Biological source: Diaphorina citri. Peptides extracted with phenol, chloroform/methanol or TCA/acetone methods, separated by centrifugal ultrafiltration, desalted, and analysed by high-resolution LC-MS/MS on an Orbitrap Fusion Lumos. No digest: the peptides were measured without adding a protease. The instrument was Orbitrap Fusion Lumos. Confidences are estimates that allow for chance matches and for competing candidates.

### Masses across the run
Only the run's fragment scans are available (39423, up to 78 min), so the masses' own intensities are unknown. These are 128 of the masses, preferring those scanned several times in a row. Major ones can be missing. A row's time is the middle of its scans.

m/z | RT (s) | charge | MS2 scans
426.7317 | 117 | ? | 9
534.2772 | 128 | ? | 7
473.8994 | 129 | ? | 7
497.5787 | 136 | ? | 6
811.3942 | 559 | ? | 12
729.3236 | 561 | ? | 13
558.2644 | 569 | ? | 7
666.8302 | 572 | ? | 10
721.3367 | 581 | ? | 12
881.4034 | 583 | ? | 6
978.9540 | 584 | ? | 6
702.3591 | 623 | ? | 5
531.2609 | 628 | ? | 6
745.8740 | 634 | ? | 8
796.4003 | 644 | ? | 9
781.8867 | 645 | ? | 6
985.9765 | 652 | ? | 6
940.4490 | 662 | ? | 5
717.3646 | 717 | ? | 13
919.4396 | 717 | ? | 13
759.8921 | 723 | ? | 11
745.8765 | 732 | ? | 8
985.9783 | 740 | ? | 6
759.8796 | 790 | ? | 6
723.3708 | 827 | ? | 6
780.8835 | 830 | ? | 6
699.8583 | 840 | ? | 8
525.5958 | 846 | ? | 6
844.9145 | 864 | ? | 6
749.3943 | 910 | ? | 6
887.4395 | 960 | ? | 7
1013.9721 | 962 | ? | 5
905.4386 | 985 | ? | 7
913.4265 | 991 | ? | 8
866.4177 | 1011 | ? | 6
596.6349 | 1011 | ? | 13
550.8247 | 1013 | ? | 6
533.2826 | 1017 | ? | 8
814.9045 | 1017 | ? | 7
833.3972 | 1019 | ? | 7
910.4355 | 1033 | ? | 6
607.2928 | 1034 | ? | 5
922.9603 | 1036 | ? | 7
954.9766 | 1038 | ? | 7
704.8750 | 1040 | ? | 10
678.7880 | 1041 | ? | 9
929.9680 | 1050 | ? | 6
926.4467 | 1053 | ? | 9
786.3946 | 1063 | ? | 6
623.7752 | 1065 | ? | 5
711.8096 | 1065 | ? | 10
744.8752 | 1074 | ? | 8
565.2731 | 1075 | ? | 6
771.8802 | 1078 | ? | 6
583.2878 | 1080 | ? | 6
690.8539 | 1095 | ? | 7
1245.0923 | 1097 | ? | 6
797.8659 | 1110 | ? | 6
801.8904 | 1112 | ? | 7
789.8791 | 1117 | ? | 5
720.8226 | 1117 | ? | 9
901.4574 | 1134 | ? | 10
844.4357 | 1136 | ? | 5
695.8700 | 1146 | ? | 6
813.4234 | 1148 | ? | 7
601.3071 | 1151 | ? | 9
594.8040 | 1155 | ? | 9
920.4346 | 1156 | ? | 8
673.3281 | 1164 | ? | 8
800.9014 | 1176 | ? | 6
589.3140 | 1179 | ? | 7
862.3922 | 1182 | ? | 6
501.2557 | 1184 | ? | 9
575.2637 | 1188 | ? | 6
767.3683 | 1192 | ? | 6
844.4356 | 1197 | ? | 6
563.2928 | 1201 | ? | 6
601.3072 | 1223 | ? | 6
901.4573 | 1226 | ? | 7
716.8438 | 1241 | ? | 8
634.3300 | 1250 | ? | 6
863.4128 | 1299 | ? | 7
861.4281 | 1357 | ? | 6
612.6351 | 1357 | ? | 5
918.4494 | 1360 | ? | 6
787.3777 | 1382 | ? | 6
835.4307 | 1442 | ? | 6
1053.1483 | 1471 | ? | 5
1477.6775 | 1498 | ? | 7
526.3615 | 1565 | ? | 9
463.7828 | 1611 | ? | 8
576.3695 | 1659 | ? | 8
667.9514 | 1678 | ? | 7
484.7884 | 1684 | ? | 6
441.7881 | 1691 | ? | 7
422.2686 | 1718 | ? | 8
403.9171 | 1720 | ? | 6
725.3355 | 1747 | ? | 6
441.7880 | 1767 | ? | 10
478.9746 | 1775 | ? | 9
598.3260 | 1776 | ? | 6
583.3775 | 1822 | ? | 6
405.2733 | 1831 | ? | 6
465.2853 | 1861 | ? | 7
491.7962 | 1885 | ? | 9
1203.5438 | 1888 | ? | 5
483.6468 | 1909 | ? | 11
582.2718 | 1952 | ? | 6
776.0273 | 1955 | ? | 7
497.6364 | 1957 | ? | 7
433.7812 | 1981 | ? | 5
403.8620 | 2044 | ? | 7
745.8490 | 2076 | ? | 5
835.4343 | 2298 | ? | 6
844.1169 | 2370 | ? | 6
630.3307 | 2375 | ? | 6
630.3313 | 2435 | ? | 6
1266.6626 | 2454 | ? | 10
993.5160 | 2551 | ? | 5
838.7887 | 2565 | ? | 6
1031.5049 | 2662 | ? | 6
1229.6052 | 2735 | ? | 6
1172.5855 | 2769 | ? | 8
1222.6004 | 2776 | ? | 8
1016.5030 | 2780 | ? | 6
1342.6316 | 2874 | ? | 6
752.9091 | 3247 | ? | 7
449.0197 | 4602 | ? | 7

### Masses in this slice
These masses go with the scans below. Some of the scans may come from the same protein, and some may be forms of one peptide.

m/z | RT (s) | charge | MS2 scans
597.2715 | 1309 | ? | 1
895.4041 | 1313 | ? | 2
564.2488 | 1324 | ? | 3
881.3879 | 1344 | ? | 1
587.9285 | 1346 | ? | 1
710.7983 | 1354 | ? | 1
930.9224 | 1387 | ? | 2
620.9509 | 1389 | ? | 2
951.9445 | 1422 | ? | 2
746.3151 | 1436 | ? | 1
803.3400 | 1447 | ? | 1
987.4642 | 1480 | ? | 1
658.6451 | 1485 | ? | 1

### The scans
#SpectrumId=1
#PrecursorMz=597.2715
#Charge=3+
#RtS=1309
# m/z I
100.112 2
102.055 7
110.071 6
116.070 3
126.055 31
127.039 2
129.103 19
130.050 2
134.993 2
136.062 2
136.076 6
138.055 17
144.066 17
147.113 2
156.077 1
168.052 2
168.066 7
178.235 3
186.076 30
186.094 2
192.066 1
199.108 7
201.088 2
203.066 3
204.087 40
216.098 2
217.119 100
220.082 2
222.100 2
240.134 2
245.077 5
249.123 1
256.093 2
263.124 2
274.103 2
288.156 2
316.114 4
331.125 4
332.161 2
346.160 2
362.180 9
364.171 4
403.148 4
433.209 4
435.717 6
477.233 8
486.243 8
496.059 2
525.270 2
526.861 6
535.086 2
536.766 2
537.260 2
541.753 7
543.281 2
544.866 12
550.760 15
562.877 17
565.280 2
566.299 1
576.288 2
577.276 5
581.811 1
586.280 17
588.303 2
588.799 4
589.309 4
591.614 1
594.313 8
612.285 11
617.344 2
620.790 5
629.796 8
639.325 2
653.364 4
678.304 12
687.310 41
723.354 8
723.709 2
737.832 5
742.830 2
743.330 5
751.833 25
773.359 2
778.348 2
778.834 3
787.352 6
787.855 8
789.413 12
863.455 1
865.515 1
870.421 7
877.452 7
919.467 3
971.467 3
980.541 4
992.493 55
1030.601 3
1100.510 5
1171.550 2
Suggested sequence: VRNSHEFTEASDEAPT
Confidence in the match: high, 99%
Explained peaks: 102.055 -> y1-H2O, 110.071 -> imm. H, 199.108 -> y2-H2O, 201.088 -> int EA, 203.066 -> int SD, 217.119 -> y2, 245.077 -> int DE, 249.123 -> int FT, 256.093 -> int ASD-H2O, 274.103 -> int ASD, 288.156 -> y3, 316.114 -> int DEA, 362.180 -> b6(2+), 403.148 -> int EASD, 435.717 -> b7(2+), 477.233 -> b8-H2O(2+), 486.243 -> b8(2+), 541.753 -> b9-H2O(2+), 550.760 -> b9(2+), 586.280 -> b10(2+), 594.313 -> b5, 620.790 -> b11-H2O(2+), 629.796 -> b11(2+), 678.304 -> b12-H2O(2+), 687.310 -> b12(2+), 723.354 -> b6, 742.830 -> b13-H2O(2+), 751.833 -> b13(2+), 778.348 -> b14-H2O(2+), 778.834 -> b14-NH3(2+), 787.352 -> b14(2+), 787.855 -> b14(2+) 13C, 870.421 -> b7, 971.467 -> b8, 1100.510 -> b9, 1171.550 -> b10

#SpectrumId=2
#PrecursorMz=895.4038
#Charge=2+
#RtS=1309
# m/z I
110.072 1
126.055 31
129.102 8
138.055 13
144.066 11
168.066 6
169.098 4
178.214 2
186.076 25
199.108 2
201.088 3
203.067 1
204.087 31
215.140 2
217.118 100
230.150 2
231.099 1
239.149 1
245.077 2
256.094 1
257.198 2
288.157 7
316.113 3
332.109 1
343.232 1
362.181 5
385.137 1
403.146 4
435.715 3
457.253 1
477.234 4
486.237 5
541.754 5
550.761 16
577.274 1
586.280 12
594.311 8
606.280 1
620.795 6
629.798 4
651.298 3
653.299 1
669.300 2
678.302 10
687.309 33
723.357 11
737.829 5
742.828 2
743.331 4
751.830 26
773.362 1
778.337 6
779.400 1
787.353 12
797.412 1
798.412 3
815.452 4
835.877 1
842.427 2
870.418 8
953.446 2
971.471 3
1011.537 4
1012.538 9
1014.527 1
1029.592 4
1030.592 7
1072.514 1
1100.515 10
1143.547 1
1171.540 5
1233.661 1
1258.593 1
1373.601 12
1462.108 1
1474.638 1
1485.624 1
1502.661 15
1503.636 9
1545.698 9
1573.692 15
Same neutral mass as scan 1, at another charge and at about the same time. Shared peaks include scan 1's b10, b10(2+), b11(2+), b12(2+), b13(2+), b14(2+), y2 and y3.
Suggested sequence: VRNSHEFTEASDEAPT
Confidence in the match: high, 99%
Explained peaks: 110.072 -> imm. H, 169.098 -> int AP, 199.108 -> y2-H2O, 201.088 -> int EA, 203.067 -> int SD, 217.118 -> y2, 231.099 -> int TE, 239.149 -> b2-NH3, 245.077 -> int DE, 288.157 -> y3, 316.113 -> int DEA, 332.109 -> int SDE, 403.146 -> int EASD, 457.253 -> b4, 477.234 -> b8-H2O(2+), 486.237 -> b8(2+), 541.754 -> b9-H2O(2+), 550.761 -> b9(2+), 586.280 -> b10(2+), 594.311 -> b5, 620.795 -> b11-H2O(2+), 629.798 -> b11(2+), 678.302 -> b12-H2O(2+), 687.309 -> b12(2+), 723.357 -> b6, 742.828 -> b13-H2O(2+), 751.830 -> b13(2+), 778.337 -> b14-H2O(2+), 787.353 -> b14(2+), 835.877 -> b15(2+), 842.427 -> a7, 870.418 -> b7, 971.471 -> b8, 1072.514 -> a9, 1100.515 -> b9, 1171.540 -> b10, 1258.593 -> b11, 1373.601 -> b12, 1485.624 -> b13-NH3, 1502.661 -> b13, 1545.698 -> a14, 1573.692 -> b14

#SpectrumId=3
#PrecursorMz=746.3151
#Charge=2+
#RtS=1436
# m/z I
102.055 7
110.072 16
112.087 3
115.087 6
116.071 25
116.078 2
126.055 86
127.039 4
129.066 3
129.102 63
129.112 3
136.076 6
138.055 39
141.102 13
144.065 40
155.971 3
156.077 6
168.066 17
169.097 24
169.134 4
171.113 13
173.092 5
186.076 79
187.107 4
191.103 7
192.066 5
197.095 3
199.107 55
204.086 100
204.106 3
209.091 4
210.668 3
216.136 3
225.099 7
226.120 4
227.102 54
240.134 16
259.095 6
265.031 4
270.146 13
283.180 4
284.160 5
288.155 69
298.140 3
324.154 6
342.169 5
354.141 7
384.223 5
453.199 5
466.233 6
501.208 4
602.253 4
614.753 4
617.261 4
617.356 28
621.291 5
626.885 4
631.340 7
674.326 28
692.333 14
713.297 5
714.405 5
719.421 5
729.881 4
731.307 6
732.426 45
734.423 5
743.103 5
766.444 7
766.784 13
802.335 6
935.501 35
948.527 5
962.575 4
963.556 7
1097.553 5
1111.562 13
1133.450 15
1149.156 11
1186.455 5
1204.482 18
Suggested sequence: SHEFTEASDEAPTA
Confidence in the match: high, 99%
Explained peaks: 102.055 -> imm. E, 110.072 -> imm. H, 173.092 -> y2-H2O, 191.103 -> y2, 225.099 -> b2, 270.146 -> y3-H2O, 288.155 -> y3, 354.141 -> b3, 501.208 -> b4, 602.253 -> b5, 713.297 -> b6-H2O, 731.307 -> b6, 802.335 -> b7, 1133.450 -> b10, 1186.455 -> b11-H2O, 1204.482 -> b11

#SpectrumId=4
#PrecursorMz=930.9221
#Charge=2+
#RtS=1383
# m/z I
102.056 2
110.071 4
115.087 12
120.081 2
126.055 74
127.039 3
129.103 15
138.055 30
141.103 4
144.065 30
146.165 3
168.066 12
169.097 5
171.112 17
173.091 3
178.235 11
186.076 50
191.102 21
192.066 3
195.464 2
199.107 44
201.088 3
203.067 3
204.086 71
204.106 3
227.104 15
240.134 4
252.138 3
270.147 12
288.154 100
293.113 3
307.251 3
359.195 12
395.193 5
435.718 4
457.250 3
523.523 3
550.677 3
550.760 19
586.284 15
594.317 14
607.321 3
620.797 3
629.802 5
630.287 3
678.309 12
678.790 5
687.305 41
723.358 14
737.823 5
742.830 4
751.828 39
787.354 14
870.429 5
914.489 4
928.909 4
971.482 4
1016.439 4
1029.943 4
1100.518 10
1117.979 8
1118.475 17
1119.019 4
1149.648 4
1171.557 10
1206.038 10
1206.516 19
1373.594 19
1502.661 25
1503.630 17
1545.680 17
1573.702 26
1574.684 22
Against scan 2, the neutral mass is about 71.04 Da heavier. The peaks in common include scan 2's b10(2+), b11(2+), b12, b12(2+), b13, b13(2+), b14 and b14(2+). Shifted by that mass: scan 2's y2 to 288.154 (y3 here), y3 to 359.195 (y4 here).
Suggested sequence: VRNSHEFTEASDEAPTA
Confidence in the match: high, 99%
Explained peaks: 102.056 -> imm. E, 110.071 -> imm. H, 120.081 -> imm. F, 141.103 -> int AP-CO, 169.097 -> int AP, 171.112 -> int PT-CO, 173.091 -> y2-H2O, 191.102 -> y2, 199.107 -> int PT, 201.088 -> int EA, 203.067 -> int SD, 270.147 -> y3-H2O, 288.154 -> y3, 359.195 -> y4, 457.250 -> b4, 550.760 -> b9(2+), 586.284 -> b10(2+), 594.317 -> b5, 620.797 -> b11-H2O(2+), 629.802 -> b11(2+), 678.309 -> b12-H2O(2+), 678.790 -> b12-NH3(2+), 687.305 -> b12(2+), 723.358 -> b6, 742.830 -> b13-H2O(2+), 751.828 -> b13(2+), 787.354 -> b14(2+), 870.429 -> b7, 971.482 -> b8, 1100.518 -> b9, 1171.557 -> b10, 1373.594 -> b12, 1502.661 -> b13, 1573.702 -> b14

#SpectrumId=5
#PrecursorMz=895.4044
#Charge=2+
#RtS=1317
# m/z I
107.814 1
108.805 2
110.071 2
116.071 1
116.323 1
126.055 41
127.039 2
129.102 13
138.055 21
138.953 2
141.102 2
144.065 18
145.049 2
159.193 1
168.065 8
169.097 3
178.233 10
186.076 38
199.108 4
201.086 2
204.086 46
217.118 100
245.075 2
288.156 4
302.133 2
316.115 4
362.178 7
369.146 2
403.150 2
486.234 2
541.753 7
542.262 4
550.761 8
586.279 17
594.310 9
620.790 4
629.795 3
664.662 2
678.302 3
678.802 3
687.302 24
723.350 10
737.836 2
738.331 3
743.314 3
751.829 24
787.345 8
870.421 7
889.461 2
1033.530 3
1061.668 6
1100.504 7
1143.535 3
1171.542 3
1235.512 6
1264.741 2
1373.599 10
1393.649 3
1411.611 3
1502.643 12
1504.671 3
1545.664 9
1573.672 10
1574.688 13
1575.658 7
Same precursor as scan 2 and at about the same time. Recurring here: that scan's b12, b12(2+), b13, b13(2+), b14, b14(2+), y2 and y3.
Suggested sequence: VRNSHEFTEASDEAPT
Confidence in the match: high, 99%
Explained peaks: 110.071 -> imm. H, 141.102 -> int AP-CO, 169.097 -> int AP, 199.108 -> y2-H2O, 201.086 -> int EA, 217.118 -> y2, 245.075 -> int DE, 288.156 -> y3, 302.133 -> int TEA, 316.115 -> int DEA, 486.234 -> b8(2+), 541.753 -> b9-H2O(2+), 550.761 -> b9(2+), 586.279 -> b10(2+), 594.310 -> b5, 620.790 -> b11-H2O(2+), 629.795 -> b11(2+), 678.302 -> b12-H2O(2+), 678.802 -> b12-NH3(2+), 687.302 -> b12(2+), 723.350 -> b6, 743.314 -> b13-NH3(2+), 751.829 -> b13(2+), 787.345 -> b14(2+), 870.421 -> b7, 1100.504 -> b9, 1171.542 -> b10, 1373.599 -> b12, 1502.643 -> b13, 1573.672 -> b14, 1574.688 -> b14 13C

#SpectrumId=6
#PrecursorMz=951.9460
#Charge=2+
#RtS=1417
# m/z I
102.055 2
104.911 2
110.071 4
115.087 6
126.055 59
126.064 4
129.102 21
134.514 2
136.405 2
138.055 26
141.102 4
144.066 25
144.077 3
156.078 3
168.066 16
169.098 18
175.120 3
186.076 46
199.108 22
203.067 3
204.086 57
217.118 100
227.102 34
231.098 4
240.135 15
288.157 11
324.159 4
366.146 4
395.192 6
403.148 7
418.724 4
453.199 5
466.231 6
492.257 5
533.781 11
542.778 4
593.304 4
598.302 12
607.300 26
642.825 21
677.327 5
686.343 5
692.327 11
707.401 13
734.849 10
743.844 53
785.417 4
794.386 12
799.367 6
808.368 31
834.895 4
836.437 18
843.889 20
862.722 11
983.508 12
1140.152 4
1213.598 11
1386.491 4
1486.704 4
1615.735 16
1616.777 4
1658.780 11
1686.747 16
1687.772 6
Compared with scan 5, the neutral mass is about 113.08 Da heavier. Shared peaks include that scan's y2 and y3. Moved by the same mass, divided by the ion's charge: scan 5's b5 to 707.401 (b6 here), b6 to 836.437 (b7 here), b7 to 983.508 (b8 here), b8(2+) to 542.778 (b9(2+) here), b9 to 1213.598 (b10 here).
Suggested sequence: IVRNSHEFTEASDEAPT
Confidence in the match: high, 99%
Explained peaks: 102.055 -> y1-H2O, 110.071 -> imm. H, 141.102 -> int AP-CO, 169.098 -> int AP, 199.108 -> y2-H2O, 203.067 -> int SD, 217.118 -> y2, 231.098 -> int TE, 288.157 -> y3, 403.148 -> int EASD, 492.257 -> b8(2+), 533.781 -> b9-H2O(2+), 542.778 -> b9(2+), 598.302 -> b10-H2O(2+), 607.300 -> b10(2+), 642.825 -> b11(2+), 677.327 -> b12-H2O(2+), 686.343 -> b12(2+), 707.401 -> b6, 734.849 -> b13-H2O(2+), 743.844 -> b13(2+), 799.367 -> b14-H2O(2+), 808.368 -> b14(2+), 834.895 -> b15-H2O(2+), 836.437 -> b7, 843.889 -> b15(2+), 983.508 -> b8, 1213.598 -> b10, 1486.704 -> b13, 1615.735 -> b14, 1658.780 -> a15, 1686.747 -> b15

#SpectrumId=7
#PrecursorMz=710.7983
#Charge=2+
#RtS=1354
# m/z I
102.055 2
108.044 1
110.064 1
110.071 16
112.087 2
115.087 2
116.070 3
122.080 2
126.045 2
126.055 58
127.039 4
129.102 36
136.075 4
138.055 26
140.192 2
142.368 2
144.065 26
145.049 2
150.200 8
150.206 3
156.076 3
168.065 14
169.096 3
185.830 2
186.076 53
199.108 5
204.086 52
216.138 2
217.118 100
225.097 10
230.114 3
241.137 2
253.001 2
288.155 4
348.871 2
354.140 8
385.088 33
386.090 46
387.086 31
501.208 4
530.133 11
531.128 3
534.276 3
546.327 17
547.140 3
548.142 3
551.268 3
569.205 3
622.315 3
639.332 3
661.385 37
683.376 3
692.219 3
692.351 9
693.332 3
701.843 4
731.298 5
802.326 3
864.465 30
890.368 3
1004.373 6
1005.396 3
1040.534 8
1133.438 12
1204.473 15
Against scan 3, this peptide measures about 71.03 Da lighter. Shared peaks include scan 3's b2, b3, b4, b6, b10 and b11. Moved by the same mass: scan 3's y3 to 217.118 (y2 here).
Suggested sequence: SHEFTEASDEAPT
Confidence in the match: high, 99%
Explained peaks: 102.055 -> y1-H2O, 110.071 -> imm. H, 199.108 -> y2-H2O, 217.118 -> y2, 225.097 -> b2, 288.155 -> y3, 354.140 -> b3, 501.208 -> b4, 731.298 -> b6, 1133.438 -> b10, 1204.473 -> b11

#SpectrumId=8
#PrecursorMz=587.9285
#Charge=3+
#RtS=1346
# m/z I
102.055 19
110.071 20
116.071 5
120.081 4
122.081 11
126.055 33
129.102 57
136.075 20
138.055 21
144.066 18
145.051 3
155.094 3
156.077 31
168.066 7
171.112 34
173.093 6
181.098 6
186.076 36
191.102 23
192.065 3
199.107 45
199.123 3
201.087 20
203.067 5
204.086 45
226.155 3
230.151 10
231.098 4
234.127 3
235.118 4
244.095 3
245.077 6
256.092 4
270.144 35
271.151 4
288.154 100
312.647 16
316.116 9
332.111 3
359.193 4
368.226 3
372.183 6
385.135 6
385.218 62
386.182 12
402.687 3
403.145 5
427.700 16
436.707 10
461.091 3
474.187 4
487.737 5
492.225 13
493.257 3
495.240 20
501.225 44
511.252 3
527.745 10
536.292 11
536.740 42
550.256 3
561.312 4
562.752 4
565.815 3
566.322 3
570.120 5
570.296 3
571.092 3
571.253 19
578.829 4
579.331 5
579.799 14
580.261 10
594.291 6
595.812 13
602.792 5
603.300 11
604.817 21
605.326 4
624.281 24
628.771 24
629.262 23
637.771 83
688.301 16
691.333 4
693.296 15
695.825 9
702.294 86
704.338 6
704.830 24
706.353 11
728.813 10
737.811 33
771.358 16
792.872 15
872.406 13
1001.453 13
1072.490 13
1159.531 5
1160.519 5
Relative to scan 4, this peptide measures about 99.07 Da lighter. Shared peaks include that scan's y2, y3 and y4. Shifted by that mass: that scan's b5 to 495.240 (b4 here), b6 to 624.281 (b5 here), b7 to 771.358 (b6 here), b8 to 872.406 (b7 here), b9 to 1001.453 (b8 here).
Suggested sequence: RNSHEFTEASDEAPTA
Confidence in the match: high, 99%
Explained peaks: 102.055 -> imm. E, 110.071 -> imm. H, 120.081 -> imm. F, 171.112 -> int PT-CO, 173.093 -> y2-H2O, 181.098 -> int PT-H2O, 191.102 -> y2, 199.107 -> int PT, 201.087 -> int EA, 203.067 -> int SD, 231.098 -> int TE, 245.077 -> int DE, 270.144 -> y3-H2O, 271.151 -> b2, 288.154 -> y3, 312.647 -> b5(2+), 316.116 -> int DEA, 332.111 -> int SDE, 359.193 -> y4, 386.182 -> b6(2+), 403.145 -> int EASD, 427.700 -> b7-H2O(2+), 436.707 -> b7(2+), 492.225 -> b8-H2O(2+), 495.240 -> b4, 501.225 -> b8(2+), 527.745 -> b9-H2O(2+), 536.740 -> b9(2+), 571.253 -> b10-H2O(2+), 580.261 -> b10(2+), 624.281 -> b5, 628.771 -> b11-H2O(2+), 629.262 -> b11-NH3(2+), 637.771 -> b11(2+), 693.296 -> b12-H2O(2+), 702.294 -> b12(2+), 728.813 -> b13-H2O(2+), 737.811 -> b13(2+), 771.358 -> b6, 872.406 -> b7, 1001.453 -> b8, 1072.490 -> b9, 1159.531 -> b10

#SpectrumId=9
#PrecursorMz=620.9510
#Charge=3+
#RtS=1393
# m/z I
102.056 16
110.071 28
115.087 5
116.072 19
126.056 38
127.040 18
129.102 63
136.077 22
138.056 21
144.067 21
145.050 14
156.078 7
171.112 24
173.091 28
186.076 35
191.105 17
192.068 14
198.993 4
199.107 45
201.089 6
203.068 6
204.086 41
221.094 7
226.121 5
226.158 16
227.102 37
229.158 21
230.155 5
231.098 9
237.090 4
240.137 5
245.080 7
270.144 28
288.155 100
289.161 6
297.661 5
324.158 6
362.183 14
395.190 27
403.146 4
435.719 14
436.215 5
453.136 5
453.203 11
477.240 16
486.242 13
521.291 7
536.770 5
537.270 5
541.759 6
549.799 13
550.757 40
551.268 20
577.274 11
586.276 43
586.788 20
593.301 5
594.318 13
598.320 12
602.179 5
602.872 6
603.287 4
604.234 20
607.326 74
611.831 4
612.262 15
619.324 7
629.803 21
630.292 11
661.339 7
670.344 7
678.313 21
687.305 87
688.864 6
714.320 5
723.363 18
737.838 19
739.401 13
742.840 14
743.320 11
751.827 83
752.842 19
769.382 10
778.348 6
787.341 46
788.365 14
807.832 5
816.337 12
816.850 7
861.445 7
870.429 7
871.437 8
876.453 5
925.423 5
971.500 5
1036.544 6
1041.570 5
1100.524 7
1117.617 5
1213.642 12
The same neutral mass as scan 4, at another charge and at about the same time. Shared peaks include that scan's b9(2+), b10(2+), b11(2+), b12(2+), b13(2+), b14(2+), y2 and y3.
Suggested sequence: VRNSHEFTEASDEAPTA
Confidence in the match: high, 99%
Explained peaks: 102.056 -> imm. E, 110.071 -> imm. H, 173.091 -> y2-H2O, 191.105 -> y2, 270.144 -> y3-H2O, 288.155 -> y3, 297.661 -> b5(2+), 362.183 -> b6(2+), 403.146 -> int EASD, 435.719 -> b7(2+), 477.240 -> b8-H2O(2+), 486.242 -> b8(2+), 541.759 -> b9-H2O(2+), 550.757 -> b9(2+), 577.274 -> b5-NH3, 586.276 -> b10(2+), 594.318 -> b5, 629.803 -> b11(2+), 678.313 -> b12-H2O(2+), 687.305 -> b12(2+), 723.363 -> b6, 742.840 -> b13-H2O(2+), 743.320 -> y8-H2O, 751.827 -> b13(2+), 778.348 -> b14-H2O(2+), 787.341 -> b14(2+), 870.429 -> b7, 871.437 -> b7 13C, 1100.524 -> b9

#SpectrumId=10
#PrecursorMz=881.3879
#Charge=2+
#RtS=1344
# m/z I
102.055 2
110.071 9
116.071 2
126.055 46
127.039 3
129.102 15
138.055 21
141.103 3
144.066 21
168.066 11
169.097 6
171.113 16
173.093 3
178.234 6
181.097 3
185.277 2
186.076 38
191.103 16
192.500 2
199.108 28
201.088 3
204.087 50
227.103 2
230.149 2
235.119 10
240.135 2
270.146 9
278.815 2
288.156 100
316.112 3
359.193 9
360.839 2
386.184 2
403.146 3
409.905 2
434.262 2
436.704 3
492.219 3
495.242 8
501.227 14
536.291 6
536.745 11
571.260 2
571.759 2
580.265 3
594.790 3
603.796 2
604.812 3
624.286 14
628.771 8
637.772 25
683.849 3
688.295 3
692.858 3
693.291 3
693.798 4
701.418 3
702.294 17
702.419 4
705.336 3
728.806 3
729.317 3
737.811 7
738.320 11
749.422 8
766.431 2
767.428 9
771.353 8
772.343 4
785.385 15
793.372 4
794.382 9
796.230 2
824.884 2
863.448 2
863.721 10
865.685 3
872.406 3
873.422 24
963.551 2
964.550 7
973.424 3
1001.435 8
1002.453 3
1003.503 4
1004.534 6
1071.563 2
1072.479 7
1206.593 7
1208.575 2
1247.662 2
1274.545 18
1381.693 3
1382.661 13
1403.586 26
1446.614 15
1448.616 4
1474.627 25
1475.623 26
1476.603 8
The same neutral mass as scan 8, at another charge and at about the same time. The peaks in common include that scan's b9(2+), b10(2+), b11(2+), b12(2+), b13(2+), y2, y3 and y4.
Suggested sequence: RNSHEFTEASDEAPTA
Confidence in the match: high, 99%
Explained peaks: 102.055 -> imm. E, 110.071 -> imm. H, 173.093 -> y2-H2O, 191.103 -> y2, 270.146 -> y3-H2O, 288.156 -> y3, 316.112 -> int DEA, 359.193 -> y4, 403.146 -> int EASD, 492.219 -> b8-H2O(2+), 495.242 -> b4, 501.227 -> b8(2+), 536.745 -> b9(2+), 571.260 -> b10-H2O(2+), 571.759 -> b10-H2O(2+) 13C, 580.265 -> b10(2+), 624.286 -> b5, 628.771 -> b11-H2O(2+), 637.772 -> b11(2+), 693.291 -> b12-H2O(2+), 693.798 -> y13-H2O(2+), 702.294 -> b12(2+), 728.806 -> b13-H2O(2+), 737.811 -> b13(2+), 771.353 -> b6, 872.406 -> b7, 973.424 -> y10-H2O, 1001.435 -> b8, 1072.479 -> b9, 1274.545 -> b11, 1403.586 -> b12, 1474.627 -> b13, 1475.623 -> b13 13C

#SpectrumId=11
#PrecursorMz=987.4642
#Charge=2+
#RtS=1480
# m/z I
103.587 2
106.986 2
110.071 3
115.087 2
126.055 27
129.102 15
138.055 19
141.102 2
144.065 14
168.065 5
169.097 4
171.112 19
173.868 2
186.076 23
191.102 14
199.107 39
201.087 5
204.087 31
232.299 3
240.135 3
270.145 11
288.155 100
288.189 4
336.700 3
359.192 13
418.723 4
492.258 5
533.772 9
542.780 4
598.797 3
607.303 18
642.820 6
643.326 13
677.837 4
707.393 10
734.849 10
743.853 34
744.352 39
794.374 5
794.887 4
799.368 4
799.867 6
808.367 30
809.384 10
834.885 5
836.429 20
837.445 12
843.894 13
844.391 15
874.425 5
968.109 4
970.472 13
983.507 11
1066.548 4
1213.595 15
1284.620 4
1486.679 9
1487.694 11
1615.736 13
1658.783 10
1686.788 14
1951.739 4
Against scan 6, the neutral mass is about 71.04 Da heavier. Shared peaks include scan 6's b10, b10(2+), b11(2+), b13, b13(2+), b14, b14(2+) and b15(2+). Moved by the same mass: that scan's y2 to 288.155 (y3 here), y3 to 359.192 (y4 here).
Suggested sequence: IVRNSHEFTEASDEAPTA
Confidence in the match: high, 99%
Explained peaks: 110.071 -> imm. H, 141.102 -> int AP-CO, 169.097 -> int AP, 171.112 -> int PT-CO, 191.102 -> y2, 199.107 -> int PT, 201.087 -> int EA, 270.145 -> y3-H2O, 288.155 -> y3, 359.192 -> y4, 533.772 -> b9-H2O(2+), 542.780 -> b9(2+), 598.797 -> b10-NH3(2+), 607.303 -> b10(2+), 642.820 -> b11(2+), 707.393 -> b6, 734.849 -> b13-H2O(2+), 743.853 -> b13(2+), 744.352 -> b13(2+) 13C, 799.368 -> b14-H2O(2+), 799.867 -> b14-NH3(2+), 808.367 -> b14(2+), 834.885 -> b15-H2O(2+), 836.429 -> b7, 843.894 -> b15(2+), 844.391 -> b15(2+) 13C, 983.507 -> b8, 1066.548 -> b9-H2O, 1213.595 -> b10, 1284.620 -> b11, 1486.679 -> b13, 1487.694 -> b13 13C, 1615.736 -> b14, 1658.783 -> a15, 1686.788 -> b15

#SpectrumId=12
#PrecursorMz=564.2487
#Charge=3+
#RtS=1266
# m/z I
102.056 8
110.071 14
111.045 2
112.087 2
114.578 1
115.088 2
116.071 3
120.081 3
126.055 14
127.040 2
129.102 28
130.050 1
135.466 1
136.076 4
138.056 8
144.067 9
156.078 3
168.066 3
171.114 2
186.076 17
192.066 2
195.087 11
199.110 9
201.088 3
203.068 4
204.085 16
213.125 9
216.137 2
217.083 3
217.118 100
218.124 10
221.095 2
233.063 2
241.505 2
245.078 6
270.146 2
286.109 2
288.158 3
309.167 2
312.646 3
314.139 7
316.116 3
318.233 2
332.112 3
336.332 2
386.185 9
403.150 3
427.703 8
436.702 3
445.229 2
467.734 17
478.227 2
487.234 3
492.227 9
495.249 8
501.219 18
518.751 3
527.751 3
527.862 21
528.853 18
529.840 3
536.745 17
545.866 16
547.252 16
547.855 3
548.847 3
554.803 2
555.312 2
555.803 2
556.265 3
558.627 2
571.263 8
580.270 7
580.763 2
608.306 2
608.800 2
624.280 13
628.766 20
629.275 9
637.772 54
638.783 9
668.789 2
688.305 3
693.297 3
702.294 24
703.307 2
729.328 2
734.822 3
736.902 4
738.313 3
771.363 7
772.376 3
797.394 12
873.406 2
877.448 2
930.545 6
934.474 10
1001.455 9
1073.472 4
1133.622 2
Relative to scan 10, the neutral mass is about 71.04 Da lighter. Shared peaks include that scan's b5, b6, b8, b8(2+), b9(2+), b10(2+), b11(2+) and b12(2+). Shifted by that mass: scan 10's y3 to 217.118 (y2 here), y4 to 288.158 (y3 here).
Suggested sequence: RNSHEFTEASDEAPT
Confidence in the match: high, 99%
Explained peaks: 102.056 -> y1-H2O, 110.071 -> imm. H, 112.087 -> imm. R-NH3, 120.081 -> imm. F, 199.110 -> y2-H2O, 201.088 -> int EA, 203.068 -> int SD, 217.083 -> int DE-CO, 217.118 -> y2, 245.078 -> int DE, 270.146 -> y3-H2O, 288.158 -> y3, 312.646 -> b5(2+), 316.116 -> int DEA, 332.112 -> int SDE, 386.185 -> b6(2+), 427.703 -> b7-H2O(2+), 436.702 -> b7(2+), 492.227 -> b8-H2O(2+), 495.249 -> b4, 501.219 -> b8(2+), 536.745 -> b9(2+), 571.263 -> b10-H2O(2+), 580.270 -> b10(2+), 624.280 -> b5, 628.766 -> b11-H2O(2+), 637.772 -> b11(2+), 693.297 -> b12-H2O(2+), 702.294 -> b12(2+), 771.363 -> b6, 1001.455 -> b8

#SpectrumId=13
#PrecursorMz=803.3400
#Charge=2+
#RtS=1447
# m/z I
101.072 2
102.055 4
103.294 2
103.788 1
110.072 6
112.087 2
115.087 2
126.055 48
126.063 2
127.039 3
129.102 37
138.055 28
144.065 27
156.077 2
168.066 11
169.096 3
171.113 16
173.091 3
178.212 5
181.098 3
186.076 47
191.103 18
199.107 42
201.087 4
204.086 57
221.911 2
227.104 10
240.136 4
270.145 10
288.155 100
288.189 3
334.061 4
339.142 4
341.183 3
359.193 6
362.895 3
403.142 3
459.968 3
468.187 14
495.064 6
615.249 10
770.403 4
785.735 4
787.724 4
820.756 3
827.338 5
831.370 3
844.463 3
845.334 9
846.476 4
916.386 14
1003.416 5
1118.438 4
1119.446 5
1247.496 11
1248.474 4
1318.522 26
Relative to scan 3, this peptide measures about 114.05 Da heavier. Shared peaks include that scan's y2 and y3. Moved by the same mass: that scan's b2 to 339.142 (b3 here), b3 to 468.187 (b4 here), b4 to 615.249 (b5 here), b7 to 916.386 (b8 here), b10 to 1247.496 (b11 here).
Suggested sequence: NSHEFTEASDEAPTA
Confidence in the match: high, 99%
Explained peaks: 102.055 -> imm. E, 110.072 -> imm. H, 173.091 -> y2-H2O, 191.103 -> y2, 270.145 -> y3-H2O, 288.155 -> y3, 339.142 -> b3, 341.183 -> y4-H2O, 359.193 -> y4, 468.187 -> b4, 615.249 -> b5, 827.338 -> b7-H2O, 845.334 -> b7, 916.386 -> b8, 1003.416 -> b9, 1118.438 -> b10, 1119.446 -> b10 13C, 1247.496 -> b11, 1318.522 -> b12

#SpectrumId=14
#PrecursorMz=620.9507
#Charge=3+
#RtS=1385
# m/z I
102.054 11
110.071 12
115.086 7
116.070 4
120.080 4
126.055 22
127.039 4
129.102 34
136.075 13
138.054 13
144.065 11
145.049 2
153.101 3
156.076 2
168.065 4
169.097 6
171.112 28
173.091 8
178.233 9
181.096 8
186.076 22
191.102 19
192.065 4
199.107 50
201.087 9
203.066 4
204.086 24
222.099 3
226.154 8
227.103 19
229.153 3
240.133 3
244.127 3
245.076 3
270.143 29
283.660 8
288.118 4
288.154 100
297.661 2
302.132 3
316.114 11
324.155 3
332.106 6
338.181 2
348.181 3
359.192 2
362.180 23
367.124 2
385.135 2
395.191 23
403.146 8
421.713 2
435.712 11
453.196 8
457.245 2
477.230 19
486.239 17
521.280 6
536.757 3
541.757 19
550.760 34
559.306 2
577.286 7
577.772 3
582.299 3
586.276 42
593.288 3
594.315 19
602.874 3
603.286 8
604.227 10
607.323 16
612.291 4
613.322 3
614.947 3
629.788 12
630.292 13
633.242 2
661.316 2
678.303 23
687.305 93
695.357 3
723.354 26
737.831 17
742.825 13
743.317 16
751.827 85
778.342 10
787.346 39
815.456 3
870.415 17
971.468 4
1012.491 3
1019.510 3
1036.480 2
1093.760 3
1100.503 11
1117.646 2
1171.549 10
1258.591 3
The same neutral mass as scan 4, at another charge and at about the same time. Shared peaks include scan 4's b10(2+), b11(2+), b12(2+), b13(2+), b14(2+), y2, y3 and y4.
Suggested sequence: VRNSHEFTEASDEAPTA
Confidence in the match: high, 99%
Explained peaks: 102.054 -> imm. E, 110.071 -> imm. H, 120.080 -> b2-NH3(2+), 169.097 -> int AP, 171.112 -> int PT-CO, 173.091 -> y2-H2O, 181.096 -> int PT-H2O, 191.102 -> y2, 199.107 -> int PT, 201.087 -> int EA, 203.066 -> int SD, 245.076 -> int DE, 270.143 -> y3-H2O, 288.118 -> int EAS, 288.154 -> y3, 297.661 -> b5(2+), 302.132 -> int TEA, 316.114 -> int DEA, 332.106 -> int SDE, 359.192 -> y4, 362.180 -> b6(2+), 403.146 -> int EASD, 435.712 -> b7(2+), 457.245 -> b4, 477.230 -> b8-H2O(2+), 486.239 -> b8(2+), 541.757 -> b9-H2O(2+), 550.760 -> b9(2+), 577.286 -> b5-NH3, 577.772 -> b10-NH3(2+), 586.276 -> b10(2+), 594.315 -> b5, 614.947 -> precursor-H2O(3+), 629.788 -> b11(2+), 630.292 -> b11(2+) 13C, 678.303 -> b12-H2O(2+), 687.305 -> b12(2+), 695.357 -> a6, 723.354 -> b6, 742.825 -> b13-H2O(2+), 743.317 -> y8-H2O, 751.827 -> b13(2+), 778.342 -> b14-H2O(2+), 787.346 -> b14(2+), 870.415 -> b7, 971.468 -> b8, 1100.503 -> b9, 1171.549 -> b10, 1258.591 -> b11

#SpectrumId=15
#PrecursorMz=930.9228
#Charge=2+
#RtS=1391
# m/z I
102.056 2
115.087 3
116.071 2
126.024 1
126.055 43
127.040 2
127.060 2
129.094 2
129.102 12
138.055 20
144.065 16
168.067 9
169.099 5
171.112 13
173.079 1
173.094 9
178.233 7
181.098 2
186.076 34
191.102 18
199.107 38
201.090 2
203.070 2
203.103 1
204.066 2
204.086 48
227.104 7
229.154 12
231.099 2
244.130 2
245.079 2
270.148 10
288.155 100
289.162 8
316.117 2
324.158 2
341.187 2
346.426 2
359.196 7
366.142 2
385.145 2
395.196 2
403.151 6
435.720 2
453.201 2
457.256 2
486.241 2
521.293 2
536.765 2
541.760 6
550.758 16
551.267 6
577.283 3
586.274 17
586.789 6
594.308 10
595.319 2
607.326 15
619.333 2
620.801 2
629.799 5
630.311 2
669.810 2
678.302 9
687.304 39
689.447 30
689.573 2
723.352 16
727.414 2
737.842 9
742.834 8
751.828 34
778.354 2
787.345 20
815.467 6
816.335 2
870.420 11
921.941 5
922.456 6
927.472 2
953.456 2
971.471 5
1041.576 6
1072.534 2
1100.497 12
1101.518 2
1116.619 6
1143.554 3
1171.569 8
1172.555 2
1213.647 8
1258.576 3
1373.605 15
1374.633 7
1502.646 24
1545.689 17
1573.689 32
The same neutral mass as scan 9, at another charge and at about the same time. The peaks in common include scan 9's b9(2+), b10(2+), b11(2+), b12(2+), b13(2+), b14(2+), y2 and y3.
Suggested sequence: VRNSHEFTEASDEAPTA
Confidence in the match: high, 99%
Explained peaks: 102.056 -> imm. E, 169.099 -> int AP, 171.112 -> int PT-CO, 173.094 -> y2-H2O, 181.098 -> int PT-H2O, 191.102 -> y2, 199.107 -> int PT, 203.103 -> int TE-CO, 231.099 -> int TE, 245.079 -> int DE, 270.148 -> y3-H2O, 288.155 -> y3, 341.187 -> y4-H2O, 359.196 -> y4, 457.256 -> b4, 486.241 -> b8(2+), 541.760 -> b9-H2O(2+), 550.758 -> b9(2+), 577.283 -> b5-NH3, 586.274 -> b10(2+), 594.308 -> b5, 629.799 -> b11(2+), 678.302 -> b12-H2O(2+), 687.304 -> b12(2+), 723.352 -> b6, 742.834 -> b13-H2O(2+), 751.828 -> b13(2+), 787.345 -> b14(2+), 870.420 -> b7, 953.456 -> b8-H2O, 971.471 -> b8, 1100.497 -> b9, 1258.576 -> b11, 1373.605 -> b12, 1502.646 -> b13, 1545.689 -> a14, 1573.689 -> b14

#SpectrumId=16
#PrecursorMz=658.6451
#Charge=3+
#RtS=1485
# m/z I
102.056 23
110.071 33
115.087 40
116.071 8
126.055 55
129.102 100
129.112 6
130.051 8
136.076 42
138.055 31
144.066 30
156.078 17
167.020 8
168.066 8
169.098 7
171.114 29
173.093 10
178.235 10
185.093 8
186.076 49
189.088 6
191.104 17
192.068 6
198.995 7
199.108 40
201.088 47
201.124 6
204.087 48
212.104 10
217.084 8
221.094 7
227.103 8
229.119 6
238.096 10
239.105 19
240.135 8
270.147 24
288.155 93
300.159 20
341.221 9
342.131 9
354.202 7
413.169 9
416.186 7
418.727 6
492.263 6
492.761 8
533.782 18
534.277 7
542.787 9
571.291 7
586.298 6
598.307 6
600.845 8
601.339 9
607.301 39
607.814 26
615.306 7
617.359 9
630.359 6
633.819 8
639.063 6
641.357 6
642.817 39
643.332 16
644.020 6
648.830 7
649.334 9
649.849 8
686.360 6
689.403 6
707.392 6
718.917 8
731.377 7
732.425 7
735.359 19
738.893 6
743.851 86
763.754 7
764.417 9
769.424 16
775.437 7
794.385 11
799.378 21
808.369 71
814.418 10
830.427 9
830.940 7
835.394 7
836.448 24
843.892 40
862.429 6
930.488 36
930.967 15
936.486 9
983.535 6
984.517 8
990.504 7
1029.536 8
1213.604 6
The same neutral mass as scan 11, at another charge and at about the same time. Shared peaks include scan 11's b10, b10(2+), b11(2+), b13(2+), b14(2+), b15(2+), y2 and y3.
Suggested sequence: IVRNSHEFTEASDEAPTA
Confidence in the match: high, 99%
Explained peaks: 102.056 -> imm. E, 110.071 -> imm. H, 129.112 -> imm. R, 173.093 -> y2-H2O, 191.104 -> y2, 270.147 -> y3-H2O, 288.155 -> y3, 354.202 -> b6(2+), 413.169 -> int DEAP, 418.727 -> b7(2+), 492.263 -> b8(2+), 492.761 -> b8(2+) 13C, 533.782 -> b9-H2O(2+), 534.277 -> b9-NH3(2+), 542.787 -> b9(2+), 598.307 -> b10-H2O(2+), 607.301 -> b10(2+), 633.819 -> b11-H2O(2+), 642.817 -> b11(2+), 707.392 -> b6, 743.851 -> b13(2+), 799.378 -> b14-H2O(2+), 808.369 -> b14(2+), 836.448 -> b7, 843.892 -> b15(2+), 1213.604 -> b10

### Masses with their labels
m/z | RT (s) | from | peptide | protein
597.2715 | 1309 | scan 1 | VRNSHEFTEASDEAPT | Allergen Cr-PI (A0A1S4EI64)
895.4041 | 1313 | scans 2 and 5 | VRNSHEFTEASDEAPT | Allergen Cr-PI (A0A1S4EI64)
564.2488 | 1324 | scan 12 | RNSHEFTEASDEAPT | Allergen Cr-PI (A0A1S4EI64)
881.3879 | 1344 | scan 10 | RNSHEFTEASDEAPTA | Allergen Cr-PI (A0A1S4EI64)
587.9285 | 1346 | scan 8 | RNSHEFTEASDEAPTA | Allergen Cr-PI (A0A1S4EI64)
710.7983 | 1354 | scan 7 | SHEFTEASDEAPT | Allergen Cr-PI (A0A1S4EI64)
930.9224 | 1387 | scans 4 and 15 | VRNSHEFTEASDEAPTA | Allergen Cr-PI (A0A1S4EI64)
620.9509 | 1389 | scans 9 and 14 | VRNSHEFTEASDEAPTA | Allergen Cr-PI (A0A1S4EI64)
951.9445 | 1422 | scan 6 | IVRNSHEFTEASDEAPT | Allergen Cr-PI (A0A1S4EI64)
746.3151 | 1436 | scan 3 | SHEFTEASDEAPTA | Allergen Cr-PI (A0A1S4EI64)
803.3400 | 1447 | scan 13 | NSHEFTEASDEAPTA | Allergen Cr-PI (A0A1S4EI64)
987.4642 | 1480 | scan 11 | IVRNSHEFTEASDEAPTA | Allergen Cr-PI (A0A1S4EI64)
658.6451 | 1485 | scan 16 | IVRNSHEFTEASDEAPTA | Allergen Cr-PI (A0A1S4EI64)

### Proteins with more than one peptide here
- Scans 1, 2, 3, 4, 5, 6, 7, 8, 9, 10, 11, 12, 13, 14, 15 and 16: 9 peptides of Allergen Cr-PI (LOC103514781, A0A1S4EI64). These scans cover residues 835-852 of its 1078 residues.